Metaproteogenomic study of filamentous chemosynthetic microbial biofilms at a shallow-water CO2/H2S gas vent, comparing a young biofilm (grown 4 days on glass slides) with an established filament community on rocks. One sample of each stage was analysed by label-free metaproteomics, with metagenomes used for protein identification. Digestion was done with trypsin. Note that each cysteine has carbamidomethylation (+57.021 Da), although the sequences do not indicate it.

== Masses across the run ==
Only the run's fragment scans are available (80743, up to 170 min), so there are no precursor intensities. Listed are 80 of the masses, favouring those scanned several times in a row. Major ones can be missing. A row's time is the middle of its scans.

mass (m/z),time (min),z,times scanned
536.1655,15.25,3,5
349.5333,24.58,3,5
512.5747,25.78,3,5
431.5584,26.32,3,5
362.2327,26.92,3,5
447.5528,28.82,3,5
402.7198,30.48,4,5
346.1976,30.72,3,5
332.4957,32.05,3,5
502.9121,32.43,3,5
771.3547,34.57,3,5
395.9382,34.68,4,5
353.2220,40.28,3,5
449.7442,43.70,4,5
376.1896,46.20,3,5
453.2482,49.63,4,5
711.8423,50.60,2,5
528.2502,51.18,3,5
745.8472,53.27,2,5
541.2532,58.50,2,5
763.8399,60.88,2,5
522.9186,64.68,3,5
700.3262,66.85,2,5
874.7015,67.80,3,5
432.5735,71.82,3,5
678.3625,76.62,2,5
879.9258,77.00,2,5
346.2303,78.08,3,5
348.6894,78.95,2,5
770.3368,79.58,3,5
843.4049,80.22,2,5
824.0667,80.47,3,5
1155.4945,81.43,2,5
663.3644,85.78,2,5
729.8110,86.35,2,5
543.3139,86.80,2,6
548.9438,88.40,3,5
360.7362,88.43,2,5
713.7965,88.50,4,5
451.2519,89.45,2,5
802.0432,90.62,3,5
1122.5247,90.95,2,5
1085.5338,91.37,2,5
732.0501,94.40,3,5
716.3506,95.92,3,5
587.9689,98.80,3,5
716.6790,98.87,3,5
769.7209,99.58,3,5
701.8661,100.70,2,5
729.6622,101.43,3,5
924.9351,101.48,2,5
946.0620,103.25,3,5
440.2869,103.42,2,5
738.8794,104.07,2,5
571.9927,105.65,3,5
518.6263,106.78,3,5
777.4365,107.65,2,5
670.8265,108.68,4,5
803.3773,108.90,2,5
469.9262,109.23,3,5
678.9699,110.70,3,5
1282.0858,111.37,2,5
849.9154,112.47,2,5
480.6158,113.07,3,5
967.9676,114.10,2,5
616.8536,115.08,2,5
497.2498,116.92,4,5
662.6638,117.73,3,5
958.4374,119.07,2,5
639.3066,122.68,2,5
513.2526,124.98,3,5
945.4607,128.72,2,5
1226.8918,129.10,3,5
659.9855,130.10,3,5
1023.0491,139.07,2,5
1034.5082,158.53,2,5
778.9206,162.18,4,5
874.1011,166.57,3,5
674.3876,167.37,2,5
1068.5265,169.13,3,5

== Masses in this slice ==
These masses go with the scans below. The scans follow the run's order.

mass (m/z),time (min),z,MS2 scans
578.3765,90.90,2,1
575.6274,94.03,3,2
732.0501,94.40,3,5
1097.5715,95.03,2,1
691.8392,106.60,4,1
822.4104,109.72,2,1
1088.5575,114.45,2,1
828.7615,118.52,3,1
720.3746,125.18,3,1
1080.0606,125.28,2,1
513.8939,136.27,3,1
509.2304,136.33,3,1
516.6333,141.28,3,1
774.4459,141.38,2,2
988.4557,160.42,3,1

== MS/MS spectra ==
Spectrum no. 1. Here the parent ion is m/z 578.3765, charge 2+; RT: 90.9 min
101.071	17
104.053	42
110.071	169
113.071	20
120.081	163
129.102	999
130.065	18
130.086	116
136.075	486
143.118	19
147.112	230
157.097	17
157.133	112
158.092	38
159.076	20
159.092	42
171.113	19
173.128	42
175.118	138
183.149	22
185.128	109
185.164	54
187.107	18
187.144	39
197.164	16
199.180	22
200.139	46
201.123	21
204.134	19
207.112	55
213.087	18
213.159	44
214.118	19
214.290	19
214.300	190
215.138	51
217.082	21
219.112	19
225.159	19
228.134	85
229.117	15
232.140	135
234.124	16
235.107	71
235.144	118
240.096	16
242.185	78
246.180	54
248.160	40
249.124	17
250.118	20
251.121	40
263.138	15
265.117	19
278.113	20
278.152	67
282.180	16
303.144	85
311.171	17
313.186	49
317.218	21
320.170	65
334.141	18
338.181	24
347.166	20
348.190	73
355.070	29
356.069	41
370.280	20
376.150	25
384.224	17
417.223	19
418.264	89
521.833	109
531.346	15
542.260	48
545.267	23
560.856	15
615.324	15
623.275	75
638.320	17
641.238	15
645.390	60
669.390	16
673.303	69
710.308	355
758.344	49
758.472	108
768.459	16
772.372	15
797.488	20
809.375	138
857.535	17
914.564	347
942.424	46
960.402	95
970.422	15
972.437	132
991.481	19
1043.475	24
Peak identities: {"147.11": "y1", "246.18": "y2", "317.22": "y3", "418.26": "y4", "531.35": "y5", "645.39": "y6", "758.47": "y7", "857.54": "y8", "914.56": "y9", "521.83": "y10++", "242.19": "b2", "129.10": "y1-H2O", "130.09": "y1-NH3", "225.16": "b2-NH3", "282.18": "b3-NH3"}
Match: LKGVLNITAVK
Estimated confidence: 99%

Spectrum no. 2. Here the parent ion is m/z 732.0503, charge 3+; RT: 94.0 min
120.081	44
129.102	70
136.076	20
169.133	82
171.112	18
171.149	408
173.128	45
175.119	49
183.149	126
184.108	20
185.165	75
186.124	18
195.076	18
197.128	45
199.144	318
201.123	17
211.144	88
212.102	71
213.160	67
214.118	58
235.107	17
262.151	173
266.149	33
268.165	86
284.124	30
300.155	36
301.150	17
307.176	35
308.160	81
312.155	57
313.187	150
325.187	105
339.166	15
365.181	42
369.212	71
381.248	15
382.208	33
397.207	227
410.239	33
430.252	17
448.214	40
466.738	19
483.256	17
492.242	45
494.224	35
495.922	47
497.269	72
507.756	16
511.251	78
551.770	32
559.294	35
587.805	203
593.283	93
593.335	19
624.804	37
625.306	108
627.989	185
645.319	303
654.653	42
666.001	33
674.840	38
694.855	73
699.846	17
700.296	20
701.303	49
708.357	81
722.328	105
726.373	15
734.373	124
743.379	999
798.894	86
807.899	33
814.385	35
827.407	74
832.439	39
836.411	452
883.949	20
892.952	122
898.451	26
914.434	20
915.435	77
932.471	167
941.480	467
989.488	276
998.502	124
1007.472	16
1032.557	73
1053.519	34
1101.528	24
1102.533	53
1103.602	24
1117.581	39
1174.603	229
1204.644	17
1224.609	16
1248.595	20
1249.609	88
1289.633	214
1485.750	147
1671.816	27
Peak identities: {"175.12": "y1", "262.15": "y2", "492.24": "y4", "593.28": "y5", "722.33": "y6", "932.47": "y8", "466.74": "y8++", "989.49": "y9", "1117.58": "y10", "559.29": "y10++", "1174.60": "y11", "587.81": "y11++", "1289.63": "y12", "645.32": "y12++", "694.86": "y13++", "1485.75": "y14", "743.38": "y14++", "807.90": "y15++", "1671.82": "y16", "836.41": "y16++", "892.95": "y17++", "941.48": "y18++", "627.99": "y18+++", "998.50": "y19++", "666.00": "y19+++", "199.14": "b2", "313.19": "b3", "410.24": "b4", "915.44": "y8-NH3", "734.37": "y14-H2O++", "798.89": "y15-H2O++", "827.41": "y16-H2O++", "883.95": "y17-H2O++", "171.15": "a2", "726.37": "precursor-NH3+++", "169.13": "internal PV-CO", "171.11": "internal LG", "183.15": "internal PL-CO", "184.11": "internal NP-CO", "186.12": "internal GK", "197.13": "internal PV", "211.14": "internal PL", "212.10": "internal NP", "214.12": "internal VN", "268.17": "internal PLG", "284.12": "internal GEP", "300.16": "internal LGE", "301.15": "internal DGK", "312.16": "internal PVD", "325.19": "internal NPL", "382.21": "internal NPLG", "397.21": "internal PLGE", "497.27": "internal PVDGK"}
Match: VVNPLGEPVDGKGPIETTESR
Estimated confidence: 99%

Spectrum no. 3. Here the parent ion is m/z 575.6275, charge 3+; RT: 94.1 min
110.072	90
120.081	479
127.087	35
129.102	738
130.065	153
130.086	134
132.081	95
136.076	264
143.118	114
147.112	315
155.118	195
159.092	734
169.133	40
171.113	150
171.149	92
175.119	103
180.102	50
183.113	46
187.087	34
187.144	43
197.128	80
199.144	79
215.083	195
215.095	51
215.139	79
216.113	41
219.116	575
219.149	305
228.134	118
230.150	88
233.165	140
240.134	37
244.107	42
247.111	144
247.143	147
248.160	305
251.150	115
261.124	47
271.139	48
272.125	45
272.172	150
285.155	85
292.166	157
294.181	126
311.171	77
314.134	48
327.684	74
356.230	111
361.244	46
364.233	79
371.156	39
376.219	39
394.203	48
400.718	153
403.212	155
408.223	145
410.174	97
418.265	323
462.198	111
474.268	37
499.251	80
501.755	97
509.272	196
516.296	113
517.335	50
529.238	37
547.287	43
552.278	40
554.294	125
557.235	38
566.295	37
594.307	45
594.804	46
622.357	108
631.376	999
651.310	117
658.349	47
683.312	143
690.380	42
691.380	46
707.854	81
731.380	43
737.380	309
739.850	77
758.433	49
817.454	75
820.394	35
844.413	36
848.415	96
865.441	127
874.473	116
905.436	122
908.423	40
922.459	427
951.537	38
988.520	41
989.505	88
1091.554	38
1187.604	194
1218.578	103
Peak identities: {"147.11": "y1", "248.16": "y2", "361.24": "y3", "418.27": "y4", "517.34": "y5", "631.38": "y7", "817.45": "y8", "874.47": "y9", "989.51": "y10", "1187.60": "y12", "594.31": "y12++", "658.35": "y13++", "247.11": "b2", "410.17": "b3", "908.42": "b8", "129.10": "y1-H2O", "130.09": "y1-NH3", "230.15": "y2-H2O", "400.72": "y8-NH3++", "183.11": "b2-CH4SO", "474.27": "b4-CH4SO", "261.12": "b4-NH3++", "844.41": "b8-CH4SO", "219.12": "a2", "554.29": "precursor-CH4SO+++", "271.14": "internal GGVG", "314.13": "internal PTD", "371.16": "internal PTDG", "557.24": "internal PTDGW", "136.08": "imm Y", "159.09": "imm W", "594.80": "y12++ isotope"}
Match: M[+15.9949]VYKPTDGWGGVGLTK
Estimated confidence: 99%

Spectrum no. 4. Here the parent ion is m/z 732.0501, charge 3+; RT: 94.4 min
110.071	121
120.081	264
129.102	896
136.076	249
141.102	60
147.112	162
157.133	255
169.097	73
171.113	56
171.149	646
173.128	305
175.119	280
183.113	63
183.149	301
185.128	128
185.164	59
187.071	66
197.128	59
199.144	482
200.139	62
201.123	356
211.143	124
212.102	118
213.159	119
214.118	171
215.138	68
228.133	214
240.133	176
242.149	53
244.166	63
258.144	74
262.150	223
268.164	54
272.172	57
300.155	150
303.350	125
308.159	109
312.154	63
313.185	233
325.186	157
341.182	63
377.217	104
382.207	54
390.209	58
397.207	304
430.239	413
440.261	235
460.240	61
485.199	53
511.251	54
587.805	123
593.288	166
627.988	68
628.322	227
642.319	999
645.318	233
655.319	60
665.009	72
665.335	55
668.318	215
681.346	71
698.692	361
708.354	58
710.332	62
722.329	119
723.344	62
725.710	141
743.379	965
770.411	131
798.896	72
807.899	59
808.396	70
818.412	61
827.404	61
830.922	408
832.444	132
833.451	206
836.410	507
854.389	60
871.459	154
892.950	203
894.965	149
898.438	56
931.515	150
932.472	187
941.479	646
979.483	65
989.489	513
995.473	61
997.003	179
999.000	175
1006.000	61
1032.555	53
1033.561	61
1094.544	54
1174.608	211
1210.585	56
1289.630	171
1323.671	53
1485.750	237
Same precursor as scan 2 and at about the same time. Shared peaks include scan 2's y12++, y14, y14++, y15++, y16++, y17++, y18++ and y18+++.
Peak identities: {"175.12": "y1", "262.15": "y2", "593.29": "y5", "722.33": "y6", "932.47": "y8", "989.49": "y9", "1174.61": "y11", "587.81": "y11++", "1289.63": "y12", "645.32": "y12++", "1485.75": "y14", "743.38": "y14++", "807.90": "y15++", "836.41": "y16++", "892.95": "y17++", "941.48": "y18++", "627.99": "y18+++", "199.14": "b2", "313.19": "b3", "798.90": "y15-H2O++", "827.40": "y16-H2O++", "171.15": "a2", "268.16": "internal PLG", "300.16": "internal LGE", "312.15": "internal PVD", "325.19": "internal NPL", "382.21": "internal NPLG", "397.21": "internal PLGE", "808.40": "y15++ isotope"}
Match: VVNPLGEPVDGKGPIETTESR
Estimated confidence: 99%

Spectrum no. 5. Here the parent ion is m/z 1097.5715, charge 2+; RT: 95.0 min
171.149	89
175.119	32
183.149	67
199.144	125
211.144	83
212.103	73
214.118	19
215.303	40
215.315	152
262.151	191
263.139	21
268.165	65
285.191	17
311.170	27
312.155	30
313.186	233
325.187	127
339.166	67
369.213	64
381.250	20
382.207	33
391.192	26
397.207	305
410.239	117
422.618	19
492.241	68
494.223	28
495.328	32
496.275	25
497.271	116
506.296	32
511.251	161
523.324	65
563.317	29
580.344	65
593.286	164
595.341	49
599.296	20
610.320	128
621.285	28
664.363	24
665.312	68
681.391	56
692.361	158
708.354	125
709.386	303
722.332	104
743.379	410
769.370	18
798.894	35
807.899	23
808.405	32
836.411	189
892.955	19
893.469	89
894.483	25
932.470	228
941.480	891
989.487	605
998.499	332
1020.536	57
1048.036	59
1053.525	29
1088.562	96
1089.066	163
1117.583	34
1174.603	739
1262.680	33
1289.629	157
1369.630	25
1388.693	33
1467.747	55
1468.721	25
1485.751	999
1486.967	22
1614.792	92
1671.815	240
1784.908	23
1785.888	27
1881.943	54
Same neutral mass as scan 4, in a different charge state. The peaks in common include scan 4's y11, y12, y14, y14++, y15++, y16++, y17++ and y18++.
Peak identities: {"175.12": "y1", "262.15": "y2", "391.19": "y3", "492.24": "y4", "593.29": "y5", "722.33": "y6", "932.47": "y8", "989.49": "y9", "1117.58": "y10", "1174.60": "y11", "1289.63": "y12", "1388.69": "y13", "1485.75": "y14", "743.38": "y14++", "1614.79": "y15", "807.90": "y15++", "1671.82": "y16", "836.41": "y16++", "1784.91": "y17", "892.96": "y17++", "1881.94": "y18", "941.48": "y18++", "998.50": "y19++", "1048.04": "y20++", "199.14": "b2", "313.19": "b3", "410.24": "b4", "523.32": "b5", "580.34": "b6", "709.39": "b7", "1020.54": "b10", "1262.68": "b13", "1467.75": "y14-H2O", "1468.72": "y14-NH3", "798.89": "y15-H2O++", "506.30": "b5-NH3", "563.32": "b6-NH3", "692.36": "b7-NH3", "893.47": "b18-H2O++", "171.15": "a2", "285.19": "a3", "495.33": "a5", "681.39": "a7", "1088.56": "precursor-H2O++", "183.15": "internal PL-CO", "211.14": "internal PL", "212.10": "internal NP", "214.12": "internal VN", "268.17": "internal PLG", "311.17": "internal VNP", "312.16": "internal PVD", "325.19": "internal NPL", "382.21": "internal NPLG", "397.21": "internal PLGE", "497.27": "internal PVDGK", "808.41": "y15++ isotope", "1089.07": "precursor-H2O++ isotope"}
Match: VVNPLGEPVDGKGPIETTESR
Estimated confidence: 99%

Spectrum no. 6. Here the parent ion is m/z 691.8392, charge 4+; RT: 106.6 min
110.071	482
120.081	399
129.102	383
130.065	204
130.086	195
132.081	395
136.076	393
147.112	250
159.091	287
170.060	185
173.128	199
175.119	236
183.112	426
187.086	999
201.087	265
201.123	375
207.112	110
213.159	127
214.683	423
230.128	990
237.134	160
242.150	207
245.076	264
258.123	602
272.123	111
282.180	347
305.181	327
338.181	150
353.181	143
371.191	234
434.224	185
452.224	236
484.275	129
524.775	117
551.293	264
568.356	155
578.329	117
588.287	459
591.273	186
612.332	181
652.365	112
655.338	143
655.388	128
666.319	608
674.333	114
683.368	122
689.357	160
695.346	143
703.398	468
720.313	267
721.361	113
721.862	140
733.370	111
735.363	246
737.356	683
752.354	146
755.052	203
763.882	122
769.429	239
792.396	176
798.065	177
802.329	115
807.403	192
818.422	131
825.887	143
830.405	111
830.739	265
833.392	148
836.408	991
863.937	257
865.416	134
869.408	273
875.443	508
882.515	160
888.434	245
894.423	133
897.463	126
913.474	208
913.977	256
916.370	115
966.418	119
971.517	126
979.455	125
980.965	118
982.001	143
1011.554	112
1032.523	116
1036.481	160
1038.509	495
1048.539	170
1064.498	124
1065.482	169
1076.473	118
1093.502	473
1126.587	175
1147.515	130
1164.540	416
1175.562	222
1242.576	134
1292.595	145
Peak identities: {"147.11": "y1", "305.18": "y3", "434.22": "y4", "703.40": "y7", "818.42": "y8", "875.44": "y9", "1038.51": "y10", "1175.56": "y11", "588.29": "y11++", "695.35": "y13++", "763.88": "y14++", "807.40": "y15++", "863.94": "y16++", "913.47": "y17++", "982.00": "y18++", "1032.52": "y19++", "755.05": "y21+++", "836.41": "y23+++", "258.12": "b2", "802.33": "b7", "129.10": "y1-H2O", "130.09": "y1-NH3", "230.13": "a2", "272.12": "internal N[+0.9840]GV", "338.18": "internal THV", "110.07": "imm H", "136.08": "imm Y", "159.09": "imm W", "913.98": "y17++ isotope"}
Match: AWEDAQTHVLSHTLHYGN[+0.9840]GVIEGTK
Estimated confidence: 98%

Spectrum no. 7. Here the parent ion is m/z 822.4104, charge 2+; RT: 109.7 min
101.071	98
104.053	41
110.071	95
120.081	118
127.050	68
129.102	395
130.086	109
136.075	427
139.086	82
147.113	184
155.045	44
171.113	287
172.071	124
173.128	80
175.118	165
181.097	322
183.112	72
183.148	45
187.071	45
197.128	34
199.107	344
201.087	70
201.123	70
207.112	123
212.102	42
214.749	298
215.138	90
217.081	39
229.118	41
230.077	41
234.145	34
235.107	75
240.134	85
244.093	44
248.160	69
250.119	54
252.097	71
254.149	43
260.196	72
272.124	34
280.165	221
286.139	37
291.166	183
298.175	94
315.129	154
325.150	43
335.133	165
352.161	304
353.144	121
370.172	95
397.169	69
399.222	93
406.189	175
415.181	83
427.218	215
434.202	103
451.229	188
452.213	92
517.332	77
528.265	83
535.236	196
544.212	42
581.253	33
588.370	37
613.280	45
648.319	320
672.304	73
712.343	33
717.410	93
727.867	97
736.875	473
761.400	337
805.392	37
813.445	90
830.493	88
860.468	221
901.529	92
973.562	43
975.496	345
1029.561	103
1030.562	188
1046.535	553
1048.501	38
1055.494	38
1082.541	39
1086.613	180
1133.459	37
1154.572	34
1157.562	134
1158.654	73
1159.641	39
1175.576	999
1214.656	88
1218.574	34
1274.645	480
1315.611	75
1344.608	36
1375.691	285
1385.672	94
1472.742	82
Peak identities: no ion series assigned
Match: unassigned

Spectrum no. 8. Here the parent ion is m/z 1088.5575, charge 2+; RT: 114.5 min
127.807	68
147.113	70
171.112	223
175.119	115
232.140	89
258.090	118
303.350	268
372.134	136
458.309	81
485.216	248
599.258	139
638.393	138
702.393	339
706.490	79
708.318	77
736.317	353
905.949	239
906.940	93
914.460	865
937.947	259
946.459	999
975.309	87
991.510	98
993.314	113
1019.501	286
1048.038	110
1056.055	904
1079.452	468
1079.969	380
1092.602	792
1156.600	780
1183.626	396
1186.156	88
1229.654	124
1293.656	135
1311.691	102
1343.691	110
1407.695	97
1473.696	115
Peak identities: {"175.12": "y1", "232.14": "y2", "458.31": "y4", "702.39": "y6", "1156.60": "y10", "1293.66": "y11", "1407.70": "y12", "946.46": "y16++", "171.11": "b2", "1019.50": "b9", "1473.70": "b13", "638.39": "y6-CH4SO", "1092.60": "y10-CH4SO", "1229.65": "y11-CH4SO", "914.46": "y16-CH4SO++", "937.95": "y16-NH3++", "906.94": "b16-H2O++", "991.51": "a9", "1056.06": "precursor-CH4SO++", "372.13": "internal PCN", "485.22": "internal IPCN", "599.26": "internal PCNIN", "736.32": "internal PCNINH"}
Match: AVIPCNINHPEVEPM[+15.9949]IIGR picked at isotope +1
Estimated confidence: 95%

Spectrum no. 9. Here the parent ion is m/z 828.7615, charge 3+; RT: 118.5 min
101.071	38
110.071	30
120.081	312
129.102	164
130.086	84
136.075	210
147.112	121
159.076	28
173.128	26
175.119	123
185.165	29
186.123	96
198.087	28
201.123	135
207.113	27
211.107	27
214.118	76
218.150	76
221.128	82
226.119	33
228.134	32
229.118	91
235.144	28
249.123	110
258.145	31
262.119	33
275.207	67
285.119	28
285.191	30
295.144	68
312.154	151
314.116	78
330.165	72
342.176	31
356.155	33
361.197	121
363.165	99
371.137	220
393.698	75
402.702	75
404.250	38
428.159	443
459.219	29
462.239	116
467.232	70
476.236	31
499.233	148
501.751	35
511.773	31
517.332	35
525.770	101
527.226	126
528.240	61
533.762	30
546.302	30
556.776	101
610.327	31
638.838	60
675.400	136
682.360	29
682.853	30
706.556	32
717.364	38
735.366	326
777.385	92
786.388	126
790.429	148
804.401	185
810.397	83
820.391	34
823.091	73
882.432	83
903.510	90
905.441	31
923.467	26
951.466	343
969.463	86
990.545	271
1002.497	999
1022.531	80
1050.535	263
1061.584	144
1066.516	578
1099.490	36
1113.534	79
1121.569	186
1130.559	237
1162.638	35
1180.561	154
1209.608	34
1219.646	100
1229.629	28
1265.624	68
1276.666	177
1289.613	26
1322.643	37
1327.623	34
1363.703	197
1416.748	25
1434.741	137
Peak identities: {"147.11": "y1", "275.21": "y2", "404.25": "y3", "517.33": "y4", "675.40": "y6", "790.43": "y7", "903.51": "y8", "990.55": "y9", "1061.58": "y10", "1162.64": "y11", "1219.65": "y12", "610.33": "y12++", "1276.67": "y13", "638.84": "y13++", "1363.70": "y14", "682.36": "y14++", "1434.74": "y15", "546.30": "b4", "717.36": "b6", "804.40": "b7", "402.70": "b7++", "951.47": "b8", "476.24": "b8++", "1050.54": "b9", "525.77": "b9++", "1121.57": "b10", "1265.62": "b12", "1322.64": "b13", "905.44": "b18++", "129.10": "y1-H2O", "130.09": "y1-NH3", "786.39": "b7-H2O", "393.70": "b7-H2O++", "467.23": "b8-H2O++", "923.47": "a8", "823.09": "precursor-NH3+++", "258.15": "internal VAS", "120.08": "imm F"}
Match: ERFLGNSFVASGGTASLDSAIEKK
Estimated confidence: 98%

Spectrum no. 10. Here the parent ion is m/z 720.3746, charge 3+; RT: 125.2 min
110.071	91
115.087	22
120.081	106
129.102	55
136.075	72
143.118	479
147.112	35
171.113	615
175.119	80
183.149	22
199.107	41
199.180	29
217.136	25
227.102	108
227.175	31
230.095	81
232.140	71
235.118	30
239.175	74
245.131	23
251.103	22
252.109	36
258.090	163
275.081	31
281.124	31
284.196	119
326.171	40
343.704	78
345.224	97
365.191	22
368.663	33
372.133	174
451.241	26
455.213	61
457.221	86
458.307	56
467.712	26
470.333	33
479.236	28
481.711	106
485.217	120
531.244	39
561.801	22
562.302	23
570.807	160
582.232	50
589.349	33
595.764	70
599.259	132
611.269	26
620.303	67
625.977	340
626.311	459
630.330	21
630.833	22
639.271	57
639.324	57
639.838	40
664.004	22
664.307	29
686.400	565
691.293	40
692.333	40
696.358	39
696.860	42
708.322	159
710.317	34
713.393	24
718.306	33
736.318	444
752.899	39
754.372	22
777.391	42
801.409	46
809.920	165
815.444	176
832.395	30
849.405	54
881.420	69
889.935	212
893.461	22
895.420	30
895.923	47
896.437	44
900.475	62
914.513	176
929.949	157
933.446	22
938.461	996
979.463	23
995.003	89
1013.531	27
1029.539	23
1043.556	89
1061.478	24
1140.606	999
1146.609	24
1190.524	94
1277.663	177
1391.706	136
Peak identities: {"175.12": "y1", "232.14": "y2", "345.22": "y3", "458.31": "y4", "589.35": "y5", "686.40": "y6", "343.70": "y6++", "815.44": "y7", "914.51": "y8", "1043.56": "y9", "1140.61": "y10", "570.81": "y10++", "1277.66": "y11", "1391.71": "y12", "696.36": "y12++", "752.90": "y13++", "809.92": "y14++", "889.94": "y15++", "938.46": "y16++", "625.98": "y16+++", "995.00": "y17++", "171.11": "b2", "284.20": "b3", "561.80": "y10-H2O++", "630.33": "y11-H2O++", "801.41": "y14-NH3++", "881.42": "y15-NH3++", "929.95": "y16-NH3++", "143.12": "a2", "199.11": "internal PE-CO", "199.18": "internal II-CO", "217.14": "internal MI-CO", "227.10": "internal PE", "227.18": "internal II", "230.10": "internal PC-CO", "235.12": "internal HP", "245.13": "internal MI", "252.11": "internal NH", "258.09": "internal PC", "275.08": "internal CN", "326.17": "internal PEV", "365.19": "internal INH", "372.13": "internal PCN", "455.21": "internal PEVE", "479.24": "internal NINH", "485.22": "internal IPCN", "599.26": "internal PCNIN", "736.32": "internal PCNINH", "110.07": "imm H", "562.30": "y10-H2O++ isotope", "626.31": "y16+++ isotope", "630.83": "y11-H2O++ isotope", "696.86": "y12++ isotope"}
Match: AVIPCNINHPEVEPMIIGR
Estimated confidence: 99%

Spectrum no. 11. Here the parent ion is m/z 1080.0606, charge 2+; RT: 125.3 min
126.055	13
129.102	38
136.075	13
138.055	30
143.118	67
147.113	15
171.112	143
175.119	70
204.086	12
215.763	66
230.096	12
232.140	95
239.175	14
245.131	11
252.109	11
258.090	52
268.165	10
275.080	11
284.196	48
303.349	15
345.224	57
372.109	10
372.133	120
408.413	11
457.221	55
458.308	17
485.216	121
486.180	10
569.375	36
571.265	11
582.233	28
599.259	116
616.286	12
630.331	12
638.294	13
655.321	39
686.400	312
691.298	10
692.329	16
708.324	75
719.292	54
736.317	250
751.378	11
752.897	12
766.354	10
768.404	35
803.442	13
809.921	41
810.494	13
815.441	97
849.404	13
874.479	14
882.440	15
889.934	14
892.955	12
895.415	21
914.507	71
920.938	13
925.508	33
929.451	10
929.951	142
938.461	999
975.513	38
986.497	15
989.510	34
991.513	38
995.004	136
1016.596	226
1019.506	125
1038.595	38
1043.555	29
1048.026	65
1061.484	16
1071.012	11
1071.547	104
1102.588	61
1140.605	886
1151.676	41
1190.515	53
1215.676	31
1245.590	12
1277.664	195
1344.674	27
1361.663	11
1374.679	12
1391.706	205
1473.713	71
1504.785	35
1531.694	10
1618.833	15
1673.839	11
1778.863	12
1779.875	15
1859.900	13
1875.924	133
The same neutral mass as scan 10, in a different charge state and at about the same time. Shared peaks include that scan's y10, y11, y12, y13++, y14++, y15++, y16++ and y17++.
Peak identities: {"175.12": "y1", "232.14": "y2", "345.22": "y3", "458.31": "y4", "686.40": "y6", "815.44": "y7", "914.51": "y8", "1043.56": "y9", "1140.61": "y10", "1277.66": "y11", "1391.71": "y12", "1504.79": "y13", "752.90": "y13++", "1618.83": "y14", "809.92": "y14++", "1778.86": "y15", "889.93": "y15++", "1875.92": "y16", "938.46": "y16++", "995.00": "y17++", "171.11": "b2", "284.20": "b3", "655.32": "b6", "768.40": "b7", "882.44": "b8", "1019.51": "b9", "1245.59": "b11", "1344.67": "b12", "1473.71": "b13", "630.33": "y11-H2O++", "1374.68": "y12-NH3", "929.45": "y16-H2O++", "929.95": "y16-NH3++", "986.50": "y17-NH3++", "638.29": "b6-NH3", "751.38": "b7-NH3", "143.12": "a2", "991.51": "a9", "1071.55": "precursor-NH3++", "230.10": "internal PC-CO", "245.13": "internal MI", "252.11": "internal NH", "258.09": "internal PC", "275.08": "internal CN", "372.13": "internal PCN", "485.22": "internal IPCN", "599.26": "internal PCNIN", "736.32": "internal PCNINH", "1779.88": "y15 isotope"}
Match: AVIPCNINHPEVEPMIIGR
Estimated confidence: 99%

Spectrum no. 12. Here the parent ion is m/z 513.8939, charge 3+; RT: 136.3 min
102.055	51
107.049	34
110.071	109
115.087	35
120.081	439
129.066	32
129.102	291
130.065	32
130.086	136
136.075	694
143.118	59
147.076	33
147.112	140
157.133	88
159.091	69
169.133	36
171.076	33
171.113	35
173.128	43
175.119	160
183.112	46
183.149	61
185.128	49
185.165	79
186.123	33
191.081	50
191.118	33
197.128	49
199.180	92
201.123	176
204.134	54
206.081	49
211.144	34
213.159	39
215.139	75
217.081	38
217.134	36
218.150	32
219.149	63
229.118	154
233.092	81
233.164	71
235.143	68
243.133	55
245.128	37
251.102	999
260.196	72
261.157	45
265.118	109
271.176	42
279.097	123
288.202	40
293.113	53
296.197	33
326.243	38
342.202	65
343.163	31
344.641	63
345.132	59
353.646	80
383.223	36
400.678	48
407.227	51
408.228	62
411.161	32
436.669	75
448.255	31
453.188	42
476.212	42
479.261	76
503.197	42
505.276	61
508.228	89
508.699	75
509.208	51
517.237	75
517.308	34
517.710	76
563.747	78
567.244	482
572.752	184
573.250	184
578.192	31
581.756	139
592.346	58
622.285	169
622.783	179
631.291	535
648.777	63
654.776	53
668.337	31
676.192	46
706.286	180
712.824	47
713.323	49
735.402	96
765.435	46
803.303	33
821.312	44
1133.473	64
Peak identities: {"147.11": "y1", "204.13": "y2", "448.26": "y4", "505.28": "y5", "668.34": "y6", "821.31": "y7", "411.16": "y7++", "517.24": "y9++", "581.76": "y10++", "631.29": "y11++", "712.82": "y12++", "279.10": "b2", "129.10": "y1-H2O", "130.09": "y1-NH3", "186.12": "y2-H2O", "803.30": "y7-H2O", "572.75": "y10-H2O++", "622.29": "y11-H2O++", "622.78": "y11-NH3++", "251.10": "a2", "185.17": "internal LV-CO", "201.12": "internal VE-CO", "213.16": "internal LV", "215.14": "internal EL-CO", "217.13": "internal PF-CO", "229.12": "internal VE", "243.13": "internal EL", "245.13": "internal PF", "342.20": "internal VEL", "102.06": "imm E", "120.08": "imm F", "136.08": "imm Y", "573.25": "y10-H2O++ isotope", "713.32": "y12++ isotope"}
Match: DYVELVDYGPFGK with a calcium ion in place of two protons (+37.947 Da); the site is not settled
Estimated confidence: 90%

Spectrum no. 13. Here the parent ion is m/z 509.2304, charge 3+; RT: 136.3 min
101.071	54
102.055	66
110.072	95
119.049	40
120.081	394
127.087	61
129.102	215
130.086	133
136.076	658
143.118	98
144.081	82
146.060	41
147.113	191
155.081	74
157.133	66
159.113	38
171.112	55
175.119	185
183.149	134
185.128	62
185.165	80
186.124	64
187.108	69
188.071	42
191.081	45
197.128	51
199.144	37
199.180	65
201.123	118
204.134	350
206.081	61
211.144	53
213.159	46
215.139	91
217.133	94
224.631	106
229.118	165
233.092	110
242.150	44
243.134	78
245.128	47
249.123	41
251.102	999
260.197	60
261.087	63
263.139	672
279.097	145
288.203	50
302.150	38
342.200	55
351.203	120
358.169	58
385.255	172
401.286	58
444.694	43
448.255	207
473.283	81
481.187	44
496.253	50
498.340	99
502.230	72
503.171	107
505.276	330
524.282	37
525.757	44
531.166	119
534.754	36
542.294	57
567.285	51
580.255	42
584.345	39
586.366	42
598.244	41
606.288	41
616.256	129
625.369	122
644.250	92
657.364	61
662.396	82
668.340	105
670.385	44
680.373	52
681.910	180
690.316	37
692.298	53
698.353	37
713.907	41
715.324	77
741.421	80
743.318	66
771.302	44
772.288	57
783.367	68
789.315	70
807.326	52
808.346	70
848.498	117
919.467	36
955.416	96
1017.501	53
Relative to scan 12, this peptide measures about 13.99 Da lighter. The peaks in common include that scan's b2, y1, y2, y4, y5 and y6.
Peak identities: {"147.11": "y1", "204.13": "y2", "351.20": "y3", "448.26": "y4", "224.63": "y4++", "505.28": "y5", "668.34": "y6", "783.37": "y7", "279.10": "b2", "531.17": "b4", "644.25": "b5", "743.32": "b6", "129.10": "y1-H2O", "130.09": "y1-NH3", "186.12": "y2-H2O", "187.11": "y2-NH3", "261.09": "b2-H2O", "251.10": "a2", "503.17": "a4", "616.26": "a5", "715.32": "a6", "302.15": "internal GPF", "481.19": "internal E[+23.9581]LVD", "120.08": "imm F", "136.08": "imm Y"}
Match: DYVELVDYGPFGK + an aluminium ion in place of three protons (+23.958 Da) (site open)
Estimated confidence: 90%

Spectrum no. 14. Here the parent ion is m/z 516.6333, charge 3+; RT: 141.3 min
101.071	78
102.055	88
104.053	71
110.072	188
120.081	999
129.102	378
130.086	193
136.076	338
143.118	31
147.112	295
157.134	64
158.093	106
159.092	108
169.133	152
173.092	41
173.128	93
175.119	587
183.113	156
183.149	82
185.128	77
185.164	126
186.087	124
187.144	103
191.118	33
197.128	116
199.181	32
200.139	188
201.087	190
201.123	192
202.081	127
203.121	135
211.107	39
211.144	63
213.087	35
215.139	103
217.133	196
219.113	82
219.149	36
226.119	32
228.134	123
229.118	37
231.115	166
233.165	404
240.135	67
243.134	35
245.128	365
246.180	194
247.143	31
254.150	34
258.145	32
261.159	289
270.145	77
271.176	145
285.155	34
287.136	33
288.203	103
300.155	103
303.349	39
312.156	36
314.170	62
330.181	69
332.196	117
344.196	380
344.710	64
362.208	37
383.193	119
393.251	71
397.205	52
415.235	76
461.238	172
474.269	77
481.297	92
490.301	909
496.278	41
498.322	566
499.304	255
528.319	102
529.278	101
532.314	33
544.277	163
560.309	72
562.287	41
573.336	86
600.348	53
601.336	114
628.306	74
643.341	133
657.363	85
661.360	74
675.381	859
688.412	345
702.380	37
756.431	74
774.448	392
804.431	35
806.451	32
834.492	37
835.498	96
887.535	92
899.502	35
Peak identities: {"147.11": "y1", "246.18": "y2", "393.25": "y3", "197.13": "y3++", "490.30": "y4", "675.38": "y6", "887.54": "y8", "261.16": "b2", "560.31": "b5", "661.36": "b6", "774.45": "b7", "129.10": "y1-H2O", "130.09": "y1-NH3", "601.34": "y5-NH3", "643.34": "b6-H2O", "756.43": "b7-H2O", "233.17": "a2", "532.31": "a5", "285.16": "internal VGQ", "300.16": "internal LGE", "344.20": "internal PFV", "101.07": "imm Q", "102.06": "imm E", "120.08": "imm F"}
Match: FLGEITLVGQPFVK
Estimated confidence: 99%

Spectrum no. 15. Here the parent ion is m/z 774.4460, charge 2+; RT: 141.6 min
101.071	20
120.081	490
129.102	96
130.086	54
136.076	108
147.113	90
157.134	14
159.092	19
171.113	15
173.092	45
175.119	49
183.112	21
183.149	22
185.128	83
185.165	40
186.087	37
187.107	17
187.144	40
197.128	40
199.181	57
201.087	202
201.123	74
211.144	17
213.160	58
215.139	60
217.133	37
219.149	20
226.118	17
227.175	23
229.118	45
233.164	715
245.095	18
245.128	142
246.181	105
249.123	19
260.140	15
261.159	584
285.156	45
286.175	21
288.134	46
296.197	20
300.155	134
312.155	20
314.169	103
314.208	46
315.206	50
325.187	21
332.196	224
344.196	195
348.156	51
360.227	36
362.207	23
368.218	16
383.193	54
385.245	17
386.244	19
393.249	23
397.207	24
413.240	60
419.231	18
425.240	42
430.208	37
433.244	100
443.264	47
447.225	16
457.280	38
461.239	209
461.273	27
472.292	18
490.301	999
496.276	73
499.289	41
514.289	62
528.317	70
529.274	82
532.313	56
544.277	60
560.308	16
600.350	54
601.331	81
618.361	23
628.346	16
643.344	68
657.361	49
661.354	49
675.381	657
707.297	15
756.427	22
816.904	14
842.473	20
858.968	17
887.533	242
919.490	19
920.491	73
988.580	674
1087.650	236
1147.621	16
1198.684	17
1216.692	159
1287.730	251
The same neutral mass as scan 14, at another charge and at about the same time. Shared peaks include scan 14's b5, b6, y1, y2, y3, y4, y6 and y8.
Peak identities: {"147.11": "y1", "246.18": "y2", "393.25": "y3", "490.30": "y4", "618.36": "y5", "675.38": "y6", "887.53": "y8", "988.58": "y9", "1287.73": "y12", "261.16": "b2", "447.23": "b4", "560.31": "b5", "661.35": "b6", "129.10": "y1-H2O", "130.09": "y1-NH3", "472.29": "y4-H2O", "601.33": "y5-NH3", "643.34": "b6-H2O", "756.43": "b7-H2O", "233.16": "a2", "419.23": "a4", "532.31": "a5", "171.11": "internal LG", "185.17": "internal LV-CO", "186.09": "internal GQ", "187.14": "internal IT-CO", "197.13": "internal IT-H2O", "213.16": "internal LV", "215.14": "internal IT", "217.13": "internal PF-CO", "226.12": "internal QP", "245.13": "internal PF", "285.16": "internal VGQ", "296.20": "internal TLV-H2O", "300.16": "internal LGE", "314.21": "internal TLV", "344.20": "internal PFV", "413.24": "internal LGEI", "430.21": "internal GQPF", "101.07": "imm Q", "120.08": "imm F"}
Match: FLGEITLVGQPFVK
Estimated confidence: 99%

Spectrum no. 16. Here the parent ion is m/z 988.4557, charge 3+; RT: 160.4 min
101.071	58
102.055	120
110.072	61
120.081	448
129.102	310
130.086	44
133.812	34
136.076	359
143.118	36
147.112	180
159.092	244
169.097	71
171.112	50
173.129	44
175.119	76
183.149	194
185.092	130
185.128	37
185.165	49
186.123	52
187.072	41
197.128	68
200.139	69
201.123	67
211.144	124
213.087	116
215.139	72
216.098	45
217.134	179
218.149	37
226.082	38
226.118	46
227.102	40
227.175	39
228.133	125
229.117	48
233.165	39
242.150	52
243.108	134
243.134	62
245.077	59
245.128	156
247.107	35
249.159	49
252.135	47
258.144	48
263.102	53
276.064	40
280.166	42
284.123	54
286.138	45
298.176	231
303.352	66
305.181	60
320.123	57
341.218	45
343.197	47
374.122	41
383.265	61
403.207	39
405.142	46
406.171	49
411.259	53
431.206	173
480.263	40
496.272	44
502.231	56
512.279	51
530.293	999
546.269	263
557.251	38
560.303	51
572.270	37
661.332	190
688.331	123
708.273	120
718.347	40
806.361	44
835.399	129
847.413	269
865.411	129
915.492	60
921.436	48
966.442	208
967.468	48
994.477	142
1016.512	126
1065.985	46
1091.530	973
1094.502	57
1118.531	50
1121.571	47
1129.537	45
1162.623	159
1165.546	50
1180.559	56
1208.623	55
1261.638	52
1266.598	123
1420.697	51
Peak identities: {"147.11": "y1", "305.18": "y3", "530.29": "y5", "661.33": "y6", "847.41": "y7", "994.48": "y8", "1091.53": "y9", "546.27": "y9++", "1261.64": "y11", "171.11": "b2", "242.15": "b3", "688.33": "b7", "835.40": "b8", "966.44": "b9", "129.10": "y1-H2O", "130.09": "y1-NH3", "512.28": "y5-H2O", "143.12": "a2", "183.15": "internal LP-CO", "211.14": "internal LP", "216.10": "internal SGA", "217.13": "internal PF-CO", "226.12": "internal PQ", "245.08": "internal DE", "245.13": "internal PF", "263.10": "internal FD", "405.14": "internal GAEM[+15.9949]", "431.21": "internal PFW", "101.07": "imm Q", "102.06": "imm E", "120.08": "imm F", "159.09": "imm W"}
Match: IGAEM[+15.9949]GLFMFDEESGAGLPFWMPQGTK picked at isotope +1
Estimated confidence: 98%

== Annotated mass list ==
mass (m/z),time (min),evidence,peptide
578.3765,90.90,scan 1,LKGVLNITAVK
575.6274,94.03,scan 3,M[+15.9949]VYKPTDGWGGVGLTK
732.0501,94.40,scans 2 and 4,VVNPLGEPVDGKGPIETTESR
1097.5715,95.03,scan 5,VVNPLGEPVDGKGPIETTESR
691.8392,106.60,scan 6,AWEDAQTHVLSHTLHYGN[+0.9840]GVIEGTK
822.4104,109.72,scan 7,unlabelled
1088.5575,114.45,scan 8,AVIPCNINHPEVEPM[+15.9949]IIGR picked at isotope +1
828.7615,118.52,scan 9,ERFLGNSFVASGGTASLDSAIEKK
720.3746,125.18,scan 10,AVIPCNINHPEVEPMIIGR
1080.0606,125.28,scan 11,AVIPCNINHPEVEPMIIGR
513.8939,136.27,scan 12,"DYVELVDYGPFGK and a calcium ion in place of two protons (+37.947 Da), position not fixed by the fragments"
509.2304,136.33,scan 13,DYVELVDYGPFGK with an aluminium ion in place of three protons (+23.958 Da); the site is not settled
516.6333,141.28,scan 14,FLGEITLVGQPFVK
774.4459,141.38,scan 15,FLGEITLVGQPFVK
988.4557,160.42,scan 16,IGAEM[+15.9949]GLFMFDEESGAGLPFWMPQGTK picked at isotope +1